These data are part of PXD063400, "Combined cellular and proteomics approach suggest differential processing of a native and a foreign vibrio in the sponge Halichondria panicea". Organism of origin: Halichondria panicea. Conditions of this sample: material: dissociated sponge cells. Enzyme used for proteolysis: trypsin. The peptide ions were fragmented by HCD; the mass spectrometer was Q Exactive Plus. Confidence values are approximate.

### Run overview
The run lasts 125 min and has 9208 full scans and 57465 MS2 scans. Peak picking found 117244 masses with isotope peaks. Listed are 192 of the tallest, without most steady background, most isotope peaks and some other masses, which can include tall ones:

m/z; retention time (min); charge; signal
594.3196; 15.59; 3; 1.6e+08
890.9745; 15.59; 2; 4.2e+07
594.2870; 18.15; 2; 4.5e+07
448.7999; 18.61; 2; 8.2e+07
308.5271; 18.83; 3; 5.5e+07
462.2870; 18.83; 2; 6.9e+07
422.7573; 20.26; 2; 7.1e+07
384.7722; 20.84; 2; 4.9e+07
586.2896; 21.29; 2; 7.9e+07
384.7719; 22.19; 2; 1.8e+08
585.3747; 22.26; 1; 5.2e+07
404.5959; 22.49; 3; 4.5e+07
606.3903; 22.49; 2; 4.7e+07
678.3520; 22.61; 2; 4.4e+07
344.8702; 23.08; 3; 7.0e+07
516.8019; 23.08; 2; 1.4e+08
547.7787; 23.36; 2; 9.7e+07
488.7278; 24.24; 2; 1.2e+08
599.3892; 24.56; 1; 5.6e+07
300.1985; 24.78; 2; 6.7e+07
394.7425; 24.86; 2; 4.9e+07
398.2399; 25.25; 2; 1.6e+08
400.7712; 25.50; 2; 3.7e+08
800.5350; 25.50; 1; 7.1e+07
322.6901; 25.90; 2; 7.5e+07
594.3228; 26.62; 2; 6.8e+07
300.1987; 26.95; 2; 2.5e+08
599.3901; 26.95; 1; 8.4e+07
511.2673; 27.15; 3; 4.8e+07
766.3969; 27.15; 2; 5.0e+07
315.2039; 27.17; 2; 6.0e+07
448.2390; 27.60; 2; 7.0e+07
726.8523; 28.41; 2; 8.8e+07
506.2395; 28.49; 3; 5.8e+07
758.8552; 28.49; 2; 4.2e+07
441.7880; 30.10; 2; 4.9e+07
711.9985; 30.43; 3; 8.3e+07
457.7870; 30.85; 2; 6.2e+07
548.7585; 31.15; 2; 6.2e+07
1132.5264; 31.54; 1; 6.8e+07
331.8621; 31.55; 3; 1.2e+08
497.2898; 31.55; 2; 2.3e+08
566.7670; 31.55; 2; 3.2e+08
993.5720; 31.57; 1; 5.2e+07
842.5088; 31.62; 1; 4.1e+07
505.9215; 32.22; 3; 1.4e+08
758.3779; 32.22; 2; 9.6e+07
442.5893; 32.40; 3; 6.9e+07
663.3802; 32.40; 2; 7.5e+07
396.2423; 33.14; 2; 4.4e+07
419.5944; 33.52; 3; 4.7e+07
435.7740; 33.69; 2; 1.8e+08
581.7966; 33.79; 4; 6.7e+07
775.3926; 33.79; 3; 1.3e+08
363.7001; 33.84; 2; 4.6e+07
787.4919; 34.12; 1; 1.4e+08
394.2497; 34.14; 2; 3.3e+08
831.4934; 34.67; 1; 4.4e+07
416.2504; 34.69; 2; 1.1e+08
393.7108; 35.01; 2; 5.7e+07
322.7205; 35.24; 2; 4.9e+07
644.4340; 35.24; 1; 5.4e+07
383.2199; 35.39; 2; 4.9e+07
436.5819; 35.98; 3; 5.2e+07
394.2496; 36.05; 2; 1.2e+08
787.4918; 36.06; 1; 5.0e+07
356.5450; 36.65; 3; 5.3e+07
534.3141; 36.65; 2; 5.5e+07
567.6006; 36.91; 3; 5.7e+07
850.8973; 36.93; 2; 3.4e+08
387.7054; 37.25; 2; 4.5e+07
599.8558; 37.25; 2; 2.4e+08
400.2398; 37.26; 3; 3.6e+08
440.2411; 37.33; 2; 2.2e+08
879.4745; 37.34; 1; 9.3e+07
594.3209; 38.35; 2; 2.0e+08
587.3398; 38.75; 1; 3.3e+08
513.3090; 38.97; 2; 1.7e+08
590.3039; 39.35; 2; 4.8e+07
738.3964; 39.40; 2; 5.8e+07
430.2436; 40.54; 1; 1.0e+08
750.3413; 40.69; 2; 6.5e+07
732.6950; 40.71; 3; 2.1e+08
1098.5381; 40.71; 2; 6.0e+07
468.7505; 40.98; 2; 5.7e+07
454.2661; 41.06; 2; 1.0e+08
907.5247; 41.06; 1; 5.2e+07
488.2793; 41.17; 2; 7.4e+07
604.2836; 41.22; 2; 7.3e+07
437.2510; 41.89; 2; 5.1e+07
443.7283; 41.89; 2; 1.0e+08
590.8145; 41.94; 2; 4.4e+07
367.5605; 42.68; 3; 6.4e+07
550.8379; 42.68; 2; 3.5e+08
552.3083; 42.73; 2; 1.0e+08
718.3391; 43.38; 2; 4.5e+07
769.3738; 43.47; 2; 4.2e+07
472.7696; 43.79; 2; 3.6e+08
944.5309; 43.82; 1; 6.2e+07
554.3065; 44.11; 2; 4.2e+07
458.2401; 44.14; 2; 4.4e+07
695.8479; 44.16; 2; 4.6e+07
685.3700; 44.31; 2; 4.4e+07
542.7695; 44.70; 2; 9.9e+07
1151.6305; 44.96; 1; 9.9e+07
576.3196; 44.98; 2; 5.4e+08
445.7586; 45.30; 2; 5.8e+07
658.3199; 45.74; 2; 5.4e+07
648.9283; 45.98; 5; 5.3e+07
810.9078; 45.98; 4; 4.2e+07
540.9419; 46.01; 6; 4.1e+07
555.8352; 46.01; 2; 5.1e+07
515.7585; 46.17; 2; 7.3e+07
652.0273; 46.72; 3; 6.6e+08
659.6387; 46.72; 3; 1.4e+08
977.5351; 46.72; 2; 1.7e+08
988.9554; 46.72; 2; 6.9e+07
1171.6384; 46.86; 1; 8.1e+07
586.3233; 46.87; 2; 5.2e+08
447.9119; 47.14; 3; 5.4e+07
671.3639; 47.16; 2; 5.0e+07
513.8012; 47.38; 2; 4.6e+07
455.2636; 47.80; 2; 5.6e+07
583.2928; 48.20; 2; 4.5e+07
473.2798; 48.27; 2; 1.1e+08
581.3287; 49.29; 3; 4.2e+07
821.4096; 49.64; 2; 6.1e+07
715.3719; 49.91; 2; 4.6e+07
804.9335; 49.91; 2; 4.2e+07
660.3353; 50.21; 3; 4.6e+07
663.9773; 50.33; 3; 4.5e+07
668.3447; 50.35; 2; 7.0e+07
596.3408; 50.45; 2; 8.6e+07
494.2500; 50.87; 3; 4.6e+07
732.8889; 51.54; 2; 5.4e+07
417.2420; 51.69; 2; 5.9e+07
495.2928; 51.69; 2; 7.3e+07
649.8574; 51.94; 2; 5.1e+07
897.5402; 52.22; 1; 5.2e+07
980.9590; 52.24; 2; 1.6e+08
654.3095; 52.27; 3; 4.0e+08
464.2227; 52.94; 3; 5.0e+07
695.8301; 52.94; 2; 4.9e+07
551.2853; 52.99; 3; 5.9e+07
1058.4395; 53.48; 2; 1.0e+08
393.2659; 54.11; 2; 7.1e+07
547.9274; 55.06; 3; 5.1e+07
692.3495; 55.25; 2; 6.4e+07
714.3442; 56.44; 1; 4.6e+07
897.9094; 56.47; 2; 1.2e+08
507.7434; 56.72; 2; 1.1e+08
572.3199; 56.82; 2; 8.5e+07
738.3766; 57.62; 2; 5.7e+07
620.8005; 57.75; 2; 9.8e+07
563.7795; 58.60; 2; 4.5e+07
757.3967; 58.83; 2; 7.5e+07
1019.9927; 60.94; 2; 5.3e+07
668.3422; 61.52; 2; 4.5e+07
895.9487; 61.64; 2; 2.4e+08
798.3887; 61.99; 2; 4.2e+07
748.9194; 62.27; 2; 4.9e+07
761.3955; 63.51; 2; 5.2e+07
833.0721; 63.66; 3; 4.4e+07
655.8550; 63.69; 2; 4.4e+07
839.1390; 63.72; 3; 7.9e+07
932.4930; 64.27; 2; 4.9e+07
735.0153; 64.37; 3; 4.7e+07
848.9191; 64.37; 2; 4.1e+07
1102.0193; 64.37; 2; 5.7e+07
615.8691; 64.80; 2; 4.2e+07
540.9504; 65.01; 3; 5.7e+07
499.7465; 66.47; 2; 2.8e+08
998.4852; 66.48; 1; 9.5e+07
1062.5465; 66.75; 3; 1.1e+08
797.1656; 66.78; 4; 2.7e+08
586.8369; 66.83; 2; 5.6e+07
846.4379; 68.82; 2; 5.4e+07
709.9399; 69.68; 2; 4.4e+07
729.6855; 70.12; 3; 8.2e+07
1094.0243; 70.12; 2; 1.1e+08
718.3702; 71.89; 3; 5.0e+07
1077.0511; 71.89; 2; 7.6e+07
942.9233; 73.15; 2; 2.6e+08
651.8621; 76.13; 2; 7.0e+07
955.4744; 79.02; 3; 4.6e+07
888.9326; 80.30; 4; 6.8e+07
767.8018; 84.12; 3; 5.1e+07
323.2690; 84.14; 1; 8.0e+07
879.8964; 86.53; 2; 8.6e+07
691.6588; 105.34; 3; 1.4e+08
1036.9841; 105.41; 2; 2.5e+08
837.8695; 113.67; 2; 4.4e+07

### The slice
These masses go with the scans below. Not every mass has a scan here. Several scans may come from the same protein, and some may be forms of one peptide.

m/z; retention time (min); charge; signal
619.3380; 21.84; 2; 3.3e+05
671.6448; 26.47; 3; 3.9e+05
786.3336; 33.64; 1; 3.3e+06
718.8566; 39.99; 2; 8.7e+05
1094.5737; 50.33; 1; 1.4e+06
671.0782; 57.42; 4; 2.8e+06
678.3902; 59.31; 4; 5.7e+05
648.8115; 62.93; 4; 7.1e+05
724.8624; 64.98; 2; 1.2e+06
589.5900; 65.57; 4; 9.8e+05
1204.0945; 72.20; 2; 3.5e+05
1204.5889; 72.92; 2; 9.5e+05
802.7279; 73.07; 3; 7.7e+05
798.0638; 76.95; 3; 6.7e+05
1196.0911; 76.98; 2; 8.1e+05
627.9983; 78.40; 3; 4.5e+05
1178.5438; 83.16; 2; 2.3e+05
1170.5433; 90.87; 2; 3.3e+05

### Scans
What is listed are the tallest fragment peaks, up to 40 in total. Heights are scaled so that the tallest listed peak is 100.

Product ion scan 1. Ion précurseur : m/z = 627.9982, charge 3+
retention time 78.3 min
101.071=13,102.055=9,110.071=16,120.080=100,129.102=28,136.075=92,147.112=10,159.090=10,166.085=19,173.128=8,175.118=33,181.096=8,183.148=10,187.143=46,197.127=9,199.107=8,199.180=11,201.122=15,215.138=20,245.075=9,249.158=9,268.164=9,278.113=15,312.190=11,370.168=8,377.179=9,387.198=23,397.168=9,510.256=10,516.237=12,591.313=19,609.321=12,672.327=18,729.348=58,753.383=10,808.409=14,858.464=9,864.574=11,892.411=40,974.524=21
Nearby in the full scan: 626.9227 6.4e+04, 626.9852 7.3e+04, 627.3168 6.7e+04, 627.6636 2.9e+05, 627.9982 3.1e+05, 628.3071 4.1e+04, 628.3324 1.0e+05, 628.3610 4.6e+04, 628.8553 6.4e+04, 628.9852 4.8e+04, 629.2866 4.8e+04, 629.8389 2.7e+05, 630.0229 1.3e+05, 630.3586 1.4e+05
Annotated peaks: {"175.118": "y1 +R", "387.198": "y3 +PD", "516.237": "y4 +E", "672.327": "y6 +GV", "729.348": "y7 +G", "892.411": "y8 +Y", "215.138": "b2 +TI", "591.313": "b5 +YNV", "370.168": "y3-NH3", "197.127": "b2-H2O", "858.464": "b8-H2O", "187.143": "a2", "278.113": "internal YN", "377.179": "internal YNV", "102.055": "imm. E", "136.075": "imm. Y"}
Best hit: TIYNVIATIYGGVEPDR as its M+1 isotope
Probability correct: 99%
Protein: Aminopeptidase NAALADL1 (A0A6C0SLC2, Halichondria panicea)

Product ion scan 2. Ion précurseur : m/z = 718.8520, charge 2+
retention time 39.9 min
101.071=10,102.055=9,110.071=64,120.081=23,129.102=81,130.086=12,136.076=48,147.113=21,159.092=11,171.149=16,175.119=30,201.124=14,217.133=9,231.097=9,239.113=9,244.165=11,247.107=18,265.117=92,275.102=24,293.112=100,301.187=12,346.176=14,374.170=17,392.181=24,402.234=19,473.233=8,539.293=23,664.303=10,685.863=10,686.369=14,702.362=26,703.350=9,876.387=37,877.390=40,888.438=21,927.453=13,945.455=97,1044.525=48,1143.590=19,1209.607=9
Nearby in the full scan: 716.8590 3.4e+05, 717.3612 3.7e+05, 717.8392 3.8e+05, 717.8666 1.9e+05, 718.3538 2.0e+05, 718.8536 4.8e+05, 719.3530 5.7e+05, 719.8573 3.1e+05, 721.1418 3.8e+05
Annotated peaks: {"147.113": "y1 +K", "244.165": "y2 +P", "301.187": "y3 +G", "402.234": "y4 +T", "539.293": "y5 +H", "702.362": "y6 +Y", "888.438": "y7 +W", "945.455": "y8 +G", "473.233": "y8^2+", "1044.525": "y9 +V", "1143.590": "y10 +V", "293.112": "b2 +EY", "392.181": "b3 +V", "129.102": "y1-H2O", "130.086": "y1-NH3", "927.453": "y8-H2O", "275.102": "b2-H2O", "374.170": "b3-H2O", "102.055": "a1", "265.117": "a2", "239.113": "internal HT", "110.071": "imm. H", "136.076": "imm. Y", "159.092": "imm. W"}
Best hit: EYVVGWYHTGPK as its M+1 isotope
Probability correct: 99%
Protein: 26S proteasome non-ATPase regulatory subunit 7 (A0A3S8NV43, Halichondria panicea)

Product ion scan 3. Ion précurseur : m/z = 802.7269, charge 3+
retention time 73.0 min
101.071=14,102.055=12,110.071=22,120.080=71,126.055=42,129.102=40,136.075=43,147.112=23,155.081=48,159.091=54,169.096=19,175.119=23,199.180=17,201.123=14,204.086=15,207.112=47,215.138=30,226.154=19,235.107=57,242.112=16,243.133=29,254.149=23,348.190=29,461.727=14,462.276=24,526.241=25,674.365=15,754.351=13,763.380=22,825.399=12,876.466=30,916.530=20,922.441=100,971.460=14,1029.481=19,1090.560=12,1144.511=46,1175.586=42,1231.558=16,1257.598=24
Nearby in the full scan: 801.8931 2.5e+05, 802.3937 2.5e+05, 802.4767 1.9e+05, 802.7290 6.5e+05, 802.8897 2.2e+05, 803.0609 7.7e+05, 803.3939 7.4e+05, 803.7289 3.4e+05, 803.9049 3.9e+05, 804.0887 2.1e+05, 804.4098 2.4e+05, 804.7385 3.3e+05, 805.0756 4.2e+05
Annotated peaks: {"175.119": "y1 +R", "526.241": "y4 +GMY", "754.351": "y6 +ID", "825.399": "y7 +A", "922.441": "y8 +P", "461.727": "y8^2+", "1175.586": "y11 +PGV", "254.149": "internal PGV", "102.055": "imm. E", "136.075": "imm. Y"}
Best hit: GSLM[Oxidation]ITEGDPLTPGVPAIDGMYR
Probability correct: 90%
Protein: Aminopeptidase NAALADL1 (A0A6C0SLC2, Halichondria panicea)

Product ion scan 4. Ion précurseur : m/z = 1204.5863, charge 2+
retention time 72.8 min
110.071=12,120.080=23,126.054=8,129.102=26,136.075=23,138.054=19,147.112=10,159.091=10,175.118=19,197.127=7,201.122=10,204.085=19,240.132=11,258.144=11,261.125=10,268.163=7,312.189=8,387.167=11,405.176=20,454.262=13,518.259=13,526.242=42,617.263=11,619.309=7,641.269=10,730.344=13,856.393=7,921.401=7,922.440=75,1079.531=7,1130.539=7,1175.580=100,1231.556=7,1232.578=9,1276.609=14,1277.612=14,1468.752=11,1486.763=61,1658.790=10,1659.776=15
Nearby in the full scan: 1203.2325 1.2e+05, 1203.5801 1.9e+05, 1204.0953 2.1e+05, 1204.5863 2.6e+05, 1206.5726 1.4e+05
Annotated peaks: {"175.118": "y1 +R", "526.242": "y4 +GMY", "641.269": "y5 +D", "922.440": "y8 +PAI", "1175.580": "y11 +PGV", "1486.763": "y14 +PLT", "258.144": "b3 +GSL", "405.176": "b4 +M[Oxidation]", "518.259": "b5 +I", "619.309": "b6 +T", "1130.539": "b11", "1468.752": "y14-H2O", "240.132": "b3-H2O", "387.167": "b4-H2O", "454.262": "b5-CH4SO", "730.344": "b7-H2O", "197.127": "internal VP", "201.122": "internal SL", "261.125": "internal LM[Oxidation]", "268.163": "internal VPA", "312.189": "internal PLT", "136.075": "imm. Y"}
Best hit: GSLM[Oxidation]ITEGDPLTPGVPAIDGMYR as its M+2 isotope
Probability correct: 99%
Protein: Aminopeptidase NAALADL1 (A0A6C0SLC2, Halichondria panicea)

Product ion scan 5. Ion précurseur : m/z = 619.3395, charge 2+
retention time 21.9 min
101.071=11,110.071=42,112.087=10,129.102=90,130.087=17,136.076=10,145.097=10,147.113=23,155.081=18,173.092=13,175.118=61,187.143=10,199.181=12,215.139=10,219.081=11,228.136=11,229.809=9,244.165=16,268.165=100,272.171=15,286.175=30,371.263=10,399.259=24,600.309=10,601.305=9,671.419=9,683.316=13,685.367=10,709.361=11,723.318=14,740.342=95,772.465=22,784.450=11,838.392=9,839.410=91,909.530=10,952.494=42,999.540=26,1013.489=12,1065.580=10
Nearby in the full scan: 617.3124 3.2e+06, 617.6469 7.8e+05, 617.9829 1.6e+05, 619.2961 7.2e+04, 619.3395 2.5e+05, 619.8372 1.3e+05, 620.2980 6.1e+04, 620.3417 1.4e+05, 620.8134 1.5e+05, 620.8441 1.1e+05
Annotated peaks: {"175.118": "y1 +R", "683.316": "y5", "740.342": "y6 +G", "839.410": "y7 +V", "952.494": "y8 +L", "1065.580": "y9 +L", "173.092": "b2 +AT", "286.175": "b3 +L", "399.259": "b4 +L", "723.318": "y6-NH3", "155.081": "b2-H2O", "268.165": "b3-H2O", "145.097": "a2", "371.263": "a4", "187.143": "internal TL-CO", "215.139": "internal TL", "101.071": "imm. Q", "110.071": "imm. H", "112.087": "imm. R-NH3"}
Best hit: ATLLVGQNHER
Probability correct: 99%
Protein: Aminopeptidase NAALADL1 (A0A6C0SLC2, Halichondria panicea)

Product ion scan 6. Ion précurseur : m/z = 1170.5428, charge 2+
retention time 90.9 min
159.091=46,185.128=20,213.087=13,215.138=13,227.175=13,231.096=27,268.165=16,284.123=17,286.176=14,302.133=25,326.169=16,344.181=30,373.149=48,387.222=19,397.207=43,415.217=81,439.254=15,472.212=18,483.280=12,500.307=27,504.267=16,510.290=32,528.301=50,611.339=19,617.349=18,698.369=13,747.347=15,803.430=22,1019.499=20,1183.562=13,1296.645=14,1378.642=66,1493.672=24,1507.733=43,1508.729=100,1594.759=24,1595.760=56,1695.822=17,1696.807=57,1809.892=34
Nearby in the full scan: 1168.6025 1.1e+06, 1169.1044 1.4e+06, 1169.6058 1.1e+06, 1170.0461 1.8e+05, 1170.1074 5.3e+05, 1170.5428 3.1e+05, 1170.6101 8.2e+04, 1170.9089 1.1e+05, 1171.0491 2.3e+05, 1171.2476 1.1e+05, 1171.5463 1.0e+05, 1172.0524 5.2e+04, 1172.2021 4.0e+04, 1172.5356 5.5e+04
Annotated peaks: {"1378.642": "y13", "1493.672": "y14 +D", "373.149": "b3 +DAW", "472.212": "b4 +V", "747.347": "b7 +FGA", "159.091": "imm. W"}
Best hit: DAWVFGAVDPNSGTATLMEMAR as its M+1 isotope
Probability correct: 60%
Alternatives: something unlisted (prob. 40%)
Protein: Aminopeptidase NAALADL1 (A0A6C0SLC2, Halichondria panicea), if the peptide is right

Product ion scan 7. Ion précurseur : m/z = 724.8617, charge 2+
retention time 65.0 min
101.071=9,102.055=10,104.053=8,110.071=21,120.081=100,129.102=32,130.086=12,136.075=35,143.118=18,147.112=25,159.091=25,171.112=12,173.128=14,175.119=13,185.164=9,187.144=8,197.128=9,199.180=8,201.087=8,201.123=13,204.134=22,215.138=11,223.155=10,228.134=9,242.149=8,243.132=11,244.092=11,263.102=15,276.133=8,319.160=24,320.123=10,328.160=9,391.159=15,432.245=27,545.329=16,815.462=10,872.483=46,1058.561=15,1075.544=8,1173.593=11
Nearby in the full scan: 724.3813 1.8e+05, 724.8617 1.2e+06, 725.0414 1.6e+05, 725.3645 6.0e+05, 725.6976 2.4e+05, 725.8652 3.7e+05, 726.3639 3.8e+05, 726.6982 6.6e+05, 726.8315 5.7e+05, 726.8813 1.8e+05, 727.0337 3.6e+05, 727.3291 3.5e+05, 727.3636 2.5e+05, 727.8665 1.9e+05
Annotated peaks: {"147.112": "y1 +K", "204.134": "y2 +G", "319.160": "y3 +D", "432.245": "y4 +I", "545.329": "y5 +I", "815.462": "y8 +GNV", "872.483": "y9 +G", "1058.561": "y10 +W", "1173.593": "y11 +D", "276.133": "b3 +AGF", "391.159": "b4 +D", "129.102": "y1-H2O", "130.086": "y1-NH3", "101.071": "a2", "263.102": "internal FD", "320.123": "internal GFD", "328.160": "internal GGNV", "120.081": "imm. F", "159.091": "imm. W"}
Best hit: AGFDWGGNVIIDGK
Probability correct: 99%
Protein: Aminopeptidase NAALADL1 (A0A6C0SLC2, Halichondria panicea)

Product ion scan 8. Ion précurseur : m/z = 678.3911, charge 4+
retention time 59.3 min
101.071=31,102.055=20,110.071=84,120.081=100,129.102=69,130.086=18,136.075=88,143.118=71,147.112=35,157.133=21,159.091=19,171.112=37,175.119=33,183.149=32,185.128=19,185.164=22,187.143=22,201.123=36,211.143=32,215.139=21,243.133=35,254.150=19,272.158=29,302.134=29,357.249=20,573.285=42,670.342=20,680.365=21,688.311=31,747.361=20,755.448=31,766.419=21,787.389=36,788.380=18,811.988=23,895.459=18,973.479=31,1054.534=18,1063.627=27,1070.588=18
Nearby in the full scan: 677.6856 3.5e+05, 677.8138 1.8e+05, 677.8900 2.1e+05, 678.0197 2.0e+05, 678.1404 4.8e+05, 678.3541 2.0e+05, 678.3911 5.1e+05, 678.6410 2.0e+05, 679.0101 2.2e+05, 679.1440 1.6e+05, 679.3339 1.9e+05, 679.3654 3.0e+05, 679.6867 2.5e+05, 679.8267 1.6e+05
Annotated peaks: {"175.119": "y1 +R", "573.285": "y4 +HFN", "688.311": "y5 +D", "787.389": "y6 +V", "973.479": "y8 +SV", "766.419": "b7", "1063.627": "b10 +VVV", "755.448": "b14^2+", "811.988": "b15^2+ +L", "1070.588": "y19-H2O^2+", "171.112": "a2", "101.071": "imm. Q", "110.071": "imm. H", "120.081": "imm. F"}
Best hit: PTRVPSQVVVHPIVLLSVVDHFNR as its M+2 isotope
Probability correct: 90%
Protein: 26S proteasome non-ATPase regulatory subunit 7 (A0A3S8NV43, Halichondria panicea)

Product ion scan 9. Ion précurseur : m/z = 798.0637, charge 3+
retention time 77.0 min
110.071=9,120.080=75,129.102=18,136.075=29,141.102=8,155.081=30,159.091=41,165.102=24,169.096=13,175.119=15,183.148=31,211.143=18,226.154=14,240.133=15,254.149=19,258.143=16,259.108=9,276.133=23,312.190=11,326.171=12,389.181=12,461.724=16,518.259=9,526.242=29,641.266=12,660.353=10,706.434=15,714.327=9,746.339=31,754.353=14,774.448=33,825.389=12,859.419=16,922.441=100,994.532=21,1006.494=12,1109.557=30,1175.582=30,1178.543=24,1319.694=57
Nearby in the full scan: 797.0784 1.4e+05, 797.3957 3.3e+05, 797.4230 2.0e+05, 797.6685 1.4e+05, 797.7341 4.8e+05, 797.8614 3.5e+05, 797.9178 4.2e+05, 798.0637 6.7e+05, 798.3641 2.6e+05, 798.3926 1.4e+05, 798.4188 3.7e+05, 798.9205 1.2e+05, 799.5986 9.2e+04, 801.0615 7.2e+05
Annotated peaks: {"175.119": "y1 +R", "526.242": "y4 +GMY", "641.266": "y5 +D", "754.353": "y6 +I", "825.389": "y7 +A", "922.441": "y8 +P", "461.724": "y8^2+", "1175.582": "y11 +PGV", "258.143": "b3 +GSL", "389.181": "b4 +M", "240.133": "b3-H2O", "254.149": "internal PGV", "312.190": "internal PLT", "326.171": "internal DPL", "136.075": "imm. Y"}
Best hit: GSLMITEGDPLTPGVPAIDGMYR as its M+2 isotope
Probability correct: 90%
Protein: Aminopeptidase NAALADL1 (A0A6C0SLC2, Halichondria panicea)

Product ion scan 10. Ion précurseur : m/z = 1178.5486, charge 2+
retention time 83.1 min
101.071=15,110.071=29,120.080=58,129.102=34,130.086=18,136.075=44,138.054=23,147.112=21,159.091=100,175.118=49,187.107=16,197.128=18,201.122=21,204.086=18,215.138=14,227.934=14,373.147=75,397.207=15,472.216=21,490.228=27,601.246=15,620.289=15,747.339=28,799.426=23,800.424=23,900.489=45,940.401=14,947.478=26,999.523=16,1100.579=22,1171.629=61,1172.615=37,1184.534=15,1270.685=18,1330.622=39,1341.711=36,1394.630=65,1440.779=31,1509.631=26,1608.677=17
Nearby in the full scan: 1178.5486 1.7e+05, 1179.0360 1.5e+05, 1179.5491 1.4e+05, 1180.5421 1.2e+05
Annotated peaks: {"175.118": "y1 +R", "1394.630": "y13", "373.147": "b3 +DAW", "472.216": "b4 +V", "747.339": "b7 +FGA", "120.080": "imm. F", "159.091": "imm. W"}
Best hit: DAWVFGAVDPNSGTATLM[Oxidation]EMAR as its M+1 isotope
Probability correct: 45%
Alternatives: DAWVFGAVDPNSGTATLMEM[Oxidation]AR as its M+1 isotope (prob. 10%); something unlisted (prob. 45%)
Protein: Aminopeptidase NAALADL1 (A0A6C0SLC2, Halichondria panicea), if the peptide is right

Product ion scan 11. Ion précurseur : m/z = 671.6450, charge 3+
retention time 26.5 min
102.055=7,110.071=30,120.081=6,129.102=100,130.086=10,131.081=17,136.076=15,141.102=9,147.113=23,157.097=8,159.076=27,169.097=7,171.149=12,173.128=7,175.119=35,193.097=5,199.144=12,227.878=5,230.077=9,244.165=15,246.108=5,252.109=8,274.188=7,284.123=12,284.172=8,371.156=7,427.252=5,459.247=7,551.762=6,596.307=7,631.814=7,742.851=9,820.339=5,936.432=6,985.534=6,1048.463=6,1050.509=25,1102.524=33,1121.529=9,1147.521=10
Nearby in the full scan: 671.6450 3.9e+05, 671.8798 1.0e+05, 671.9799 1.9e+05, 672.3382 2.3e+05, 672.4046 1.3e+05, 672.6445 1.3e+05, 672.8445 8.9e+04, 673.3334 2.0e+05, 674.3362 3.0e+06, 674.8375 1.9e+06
Annotated peaks: {"175.119": "y1 +R", "459.247": "y3 +FH", "596.307": "y4 +H", "1050.509": "y8", "742.851": "y12^2+", "159.076": "b2 +SA", "246.108": "b3 +S", "936.432": "y7-NH3", "131.081": "a2", "284.123": "internal PAD", "371.156": "internal SPAD", "102.055": "imm. E", "110.071": "imm. H", "120.081": "imm. F"}
Best hit: SASPADPEHAPEEVHFHR
Probability correct: 90%
Protein: Aminopeptidase NAALADL1 (A0A6C0SLC2, Halichondria panicea)

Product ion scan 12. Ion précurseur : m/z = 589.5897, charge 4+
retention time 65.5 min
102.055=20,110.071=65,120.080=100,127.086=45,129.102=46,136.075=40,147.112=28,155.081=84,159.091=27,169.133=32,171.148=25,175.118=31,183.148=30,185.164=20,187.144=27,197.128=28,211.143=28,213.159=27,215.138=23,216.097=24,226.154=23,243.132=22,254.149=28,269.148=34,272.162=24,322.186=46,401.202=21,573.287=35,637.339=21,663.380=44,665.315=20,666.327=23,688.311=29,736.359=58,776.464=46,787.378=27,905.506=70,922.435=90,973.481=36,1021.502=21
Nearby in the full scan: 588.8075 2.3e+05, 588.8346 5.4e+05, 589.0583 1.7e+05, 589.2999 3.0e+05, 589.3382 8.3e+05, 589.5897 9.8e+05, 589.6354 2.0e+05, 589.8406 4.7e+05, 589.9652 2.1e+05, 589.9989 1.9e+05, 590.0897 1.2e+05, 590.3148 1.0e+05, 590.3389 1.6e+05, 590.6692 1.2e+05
Annotated peaks: {"175.118": "y1 +R", "573.287": "y4 +HFN", "688.311": "y5 +D", "787.378": "y6 +V", "973.481": "y8 +SV", "197.128": "b2 +VP", "169.133": "a2", "401.202": "internal SVVD", "110.071": "imm. H", "120.080": "imm. F"}
Best hit: VPSQVVVHPIVLLSVVDHFNR as its M+1 isotope
Probability correct: 90%
Protein: 26S proteasome non-ATPase regulatory subunit 7 (A0A3S8NV43, Halichondria panicea)

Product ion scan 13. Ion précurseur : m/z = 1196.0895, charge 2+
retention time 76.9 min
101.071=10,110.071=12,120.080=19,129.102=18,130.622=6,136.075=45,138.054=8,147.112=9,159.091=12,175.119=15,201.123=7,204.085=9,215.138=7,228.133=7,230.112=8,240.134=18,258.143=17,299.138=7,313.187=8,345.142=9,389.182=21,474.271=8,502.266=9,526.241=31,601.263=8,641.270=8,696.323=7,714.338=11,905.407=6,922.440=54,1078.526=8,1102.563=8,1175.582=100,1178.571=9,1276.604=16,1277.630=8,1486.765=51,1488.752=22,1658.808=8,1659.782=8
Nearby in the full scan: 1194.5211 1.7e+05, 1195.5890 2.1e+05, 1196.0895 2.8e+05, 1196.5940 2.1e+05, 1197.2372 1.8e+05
Annotated peaks: {"175.119": "y1 +R", "526.241": "y4 +GMY", "641.270": "y5 +D", "922.440": "y8 +PAI", "1078.526": "y10 +GV", "1175.582": "y11 +P", "1486.765": "y14 +PLT", "1658.808": "y16 +GD", "258.143": "b3 +GSL", "389.182": "b4 +M", "502.266": "b5 +I", "905.407": "y8-NH3", "240.134": "b3-H2O", "714.338": "b7-H2O", "474.271": "a5", "201.123": "internal SL", "215.138": "internal IT", "136.075": "imm. Y"}
Best hit: GSLMITEGDPLTPGVPAIDGMYR as its M+1 isotope
Probability correct: 99%
Protein: Aminopeptidase NAALADL1 (A0A6C0SLC2, Halichondria panicea)

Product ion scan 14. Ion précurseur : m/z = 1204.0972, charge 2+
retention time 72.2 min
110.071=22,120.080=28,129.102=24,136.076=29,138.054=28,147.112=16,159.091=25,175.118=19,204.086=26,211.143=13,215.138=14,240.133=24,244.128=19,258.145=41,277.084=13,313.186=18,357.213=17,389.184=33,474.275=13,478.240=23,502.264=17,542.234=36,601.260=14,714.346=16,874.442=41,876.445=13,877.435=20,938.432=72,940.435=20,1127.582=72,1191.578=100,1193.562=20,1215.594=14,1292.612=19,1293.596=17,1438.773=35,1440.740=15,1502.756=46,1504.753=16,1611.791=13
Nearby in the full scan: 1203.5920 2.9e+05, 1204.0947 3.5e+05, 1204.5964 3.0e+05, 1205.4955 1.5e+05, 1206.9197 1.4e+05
Annotated peaks: {"175.118": "y1 +R", "542.234": "y4 +GM[Oxidation]Y", "938.432": "y8", "1191.578": "y11 +PGV", "1292.612": "y12 +T", "1502.756": "y14 +PL", "258.145": "b3 +GSL", "389.184": "b4 +M", "502.264": "b5 +I", "1215.594": "b12", "478.240": "y4-CH4SO", "874.442": "y8-CH4SO", "1127.582": "y11-CH4SO", "240.133": "b3-H2O", "714.346": "b7-H2O", "474.275": "a5", "211.143": "internal PL", "215.138": "internal IT", "601.260": "internal PAIDGM[Oxidation]", "136.076": "imm. Y"}
Best hit: GSLMITEGDPLTPGVPAIDGM[Oxidation]YR as its M+1 isotope
Probability correct: 90%
Protein: Aminopeptidase NAALADL1 (A0A6C0SLC2, Halichondria panicea)

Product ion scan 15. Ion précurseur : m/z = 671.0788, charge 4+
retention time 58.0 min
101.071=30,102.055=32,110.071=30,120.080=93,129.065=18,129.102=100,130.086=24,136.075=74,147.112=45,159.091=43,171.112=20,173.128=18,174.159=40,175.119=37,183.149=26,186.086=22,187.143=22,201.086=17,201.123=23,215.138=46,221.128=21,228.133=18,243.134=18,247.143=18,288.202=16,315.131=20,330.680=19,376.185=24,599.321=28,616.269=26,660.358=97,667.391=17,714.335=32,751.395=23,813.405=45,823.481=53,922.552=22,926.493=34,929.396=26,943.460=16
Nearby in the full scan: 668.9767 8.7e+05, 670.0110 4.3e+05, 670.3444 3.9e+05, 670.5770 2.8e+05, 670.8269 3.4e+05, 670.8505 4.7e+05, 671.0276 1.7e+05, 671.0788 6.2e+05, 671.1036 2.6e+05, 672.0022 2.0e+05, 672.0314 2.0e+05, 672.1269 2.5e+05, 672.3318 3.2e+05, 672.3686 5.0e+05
Annotated peaks: {"175.119": "y1 +R", "288.202": "y2 +L", "667.391": "y5 +EHL", "823.481": "y7 +GV", "922.552": "y8 +V", "616.269": "b5", "929.396": "b8 +PSE", "221.128": "a2", "102.055": "imm. E", "110.071": "imm. H", "120.080": "imm. F"}
Best hit: TFEHTPSEIGAEEAEEVGVEHLLR as its M+2 isotope
Probability correct: 90%
Protein: 26S proteasome non-ATPase regulatory subunit 7 (A0A3S8NV43, Halichondria panicea)

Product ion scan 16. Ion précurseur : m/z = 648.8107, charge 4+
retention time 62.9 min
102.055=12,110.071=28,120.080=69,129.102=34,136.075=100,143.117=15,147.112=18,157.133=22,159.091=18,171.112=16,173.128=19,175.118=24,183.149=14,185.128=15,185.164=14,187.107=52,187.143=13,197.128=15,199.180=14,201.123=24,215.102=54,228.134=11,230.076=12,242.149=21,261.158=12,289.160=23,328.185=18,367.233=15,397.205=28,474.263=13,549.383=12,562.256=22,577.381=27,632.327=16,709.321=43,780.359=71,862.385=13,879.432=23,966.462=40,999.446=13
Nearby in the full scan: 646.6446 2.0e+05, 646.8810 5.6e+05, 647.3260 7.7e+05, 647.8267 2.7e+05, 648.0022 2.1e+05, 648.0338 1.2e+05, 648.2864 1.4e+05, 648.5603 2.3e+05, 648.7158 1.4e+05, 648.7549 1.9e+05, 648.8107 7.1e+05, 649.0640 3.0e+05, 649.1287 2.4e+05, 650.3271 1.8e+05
Annotated peaks: {"175.118": "y1 +R", "474.263": "y4 +PTT", "632.327": "y6 +GT", "862.385": "y8 +DD", "999.446": "y9 +H", "185.128": "b2 +AL", "242.149": "b3 +G", "157.133": "a2", "102.055": "imm. E", "110.071": "imm. H", "136.075": "imm. Y"}
Best hit: ALGLPTDAYYAVEEVHDDGTPTTR as its M+1 isotope
Probability correct: 90%
Protein: 26S proteasome non-ATPase regulatory subunit 7 (A0A3S8NV43, Halichondria panicea)

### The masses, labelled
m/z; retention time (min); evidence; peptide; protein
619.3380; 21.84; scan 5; ATLLVGQNHER; Aminopeptidase NAALADL1 (A0A6C0SLC2)
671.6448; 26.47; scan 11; SASPADPEHAPEEVHFHR; Aminopeptidase NAALADL1 (A0A6C0SLC2)
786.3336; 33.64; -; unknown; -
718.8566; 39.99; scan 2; EYVVGWYHTGPK as its M+1 isotope; 26S proteasome non-ATPase regulatory subunit 7 (A0A3S8NV43)
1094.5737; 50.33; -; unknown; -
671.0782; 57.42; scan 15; TFEHTPSEIGAEEAEEVGVEHLLR as its M+2 isotope; 26S proteasome non-ATPase regulatory subunit 7 (A0A3S8NV43)
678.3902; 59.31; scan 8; PTRVPSQVVVHPIVLLSVVDHFNR as its M+2 isotope; 26S proteasome non-ATPase regulatory subunit 7 (A0A3S8NV43)
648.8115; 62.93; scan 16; ALGLPTDAYYAVEEVHDDGTPTTR as its M+1 isotope; 26S proteasome non-ATPase regulatory subunit 7 (A0A3S8NV43)
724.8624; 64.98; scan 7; AGFDWGGNVIIDGK; Aminopeptidase NAALADL1 (A0A6C0SLC2)
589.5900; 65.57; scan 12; VPSQVVVHPIVLLSVVDHFNR as its M+1 isotope; 26S proteasome non-ATPase regulatory subunit 7 (A0A3S8NV43)
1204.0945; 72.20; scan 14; GSLMITEGDPLTPGVPAIDGM[Oxidation]YR as its M+1 isotope; Aminopeptidase NAALADL1 (A0A6C0SLC2)
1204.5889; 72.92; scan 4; GSLM[Oxidation]ITEGDPLTPGVPAIDGMYR as its M+2 isotope; Aminopeptidase NAALADL1 (A0A6C0SLC2)
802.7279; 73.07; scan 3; GSLM[Oxidation]ITEGDPLTPGVPAIDGMYR; Aminopeptidase NAALADL1 (A0A6C0SLC2)
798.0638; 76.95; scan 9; GSLMITEGDPLTPGVPAIDGMYR as its M+2 isotope; Aminopeptidase NAALADL1 (A0A6C0SLC2)
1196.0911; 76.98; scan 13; GSLMITEGDPLTPGVPAIDGMYR as its M+1 isotope; Aminopeptidase NAALADL1 (A0A6C0SLC2)
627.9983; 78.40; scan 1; TIYNVIATIYGGVEPDR as its M+1 isotope; Aminopeptidase NAALADL1 (A0A6C0SLC2)
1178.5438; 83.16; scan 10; DAWVFGAVDPNSGTATLM[Oxidation]EMAR as its M+1 isotope (only a guess); Aminopeptidase NAALADL1 (A0A6C0SLC2), if the peptide is right
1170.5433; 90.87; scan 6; DAWVFGAVDPNSGTATLMEMAR as its M+1 isotope (uncertain); Aminopeptidase NAALADL1 (A0A6C0SLC2), if the peptide is right

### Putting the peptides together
- Scans 1, 3, 4, 5, 7, 9, 11, 13 and 14: 5 peptides of Aminopeptidase NAALADL1 (A0A6C0SLC2, Halichondria panicea). These scans cover residues 7-35, 83-96, 300-322 and 396-412 of its 790 residues. Scans 6 and 10 may belong here too.
- Scans 2, 8, 12, 15 and 16: 5 peptides of 26S proteasome non-ATPase regulatory subunit 7 (A0A3S8NV43, Halichondria panicea). These scans cover residues 2-25, 90-101 and 131-178 of its 339 residues.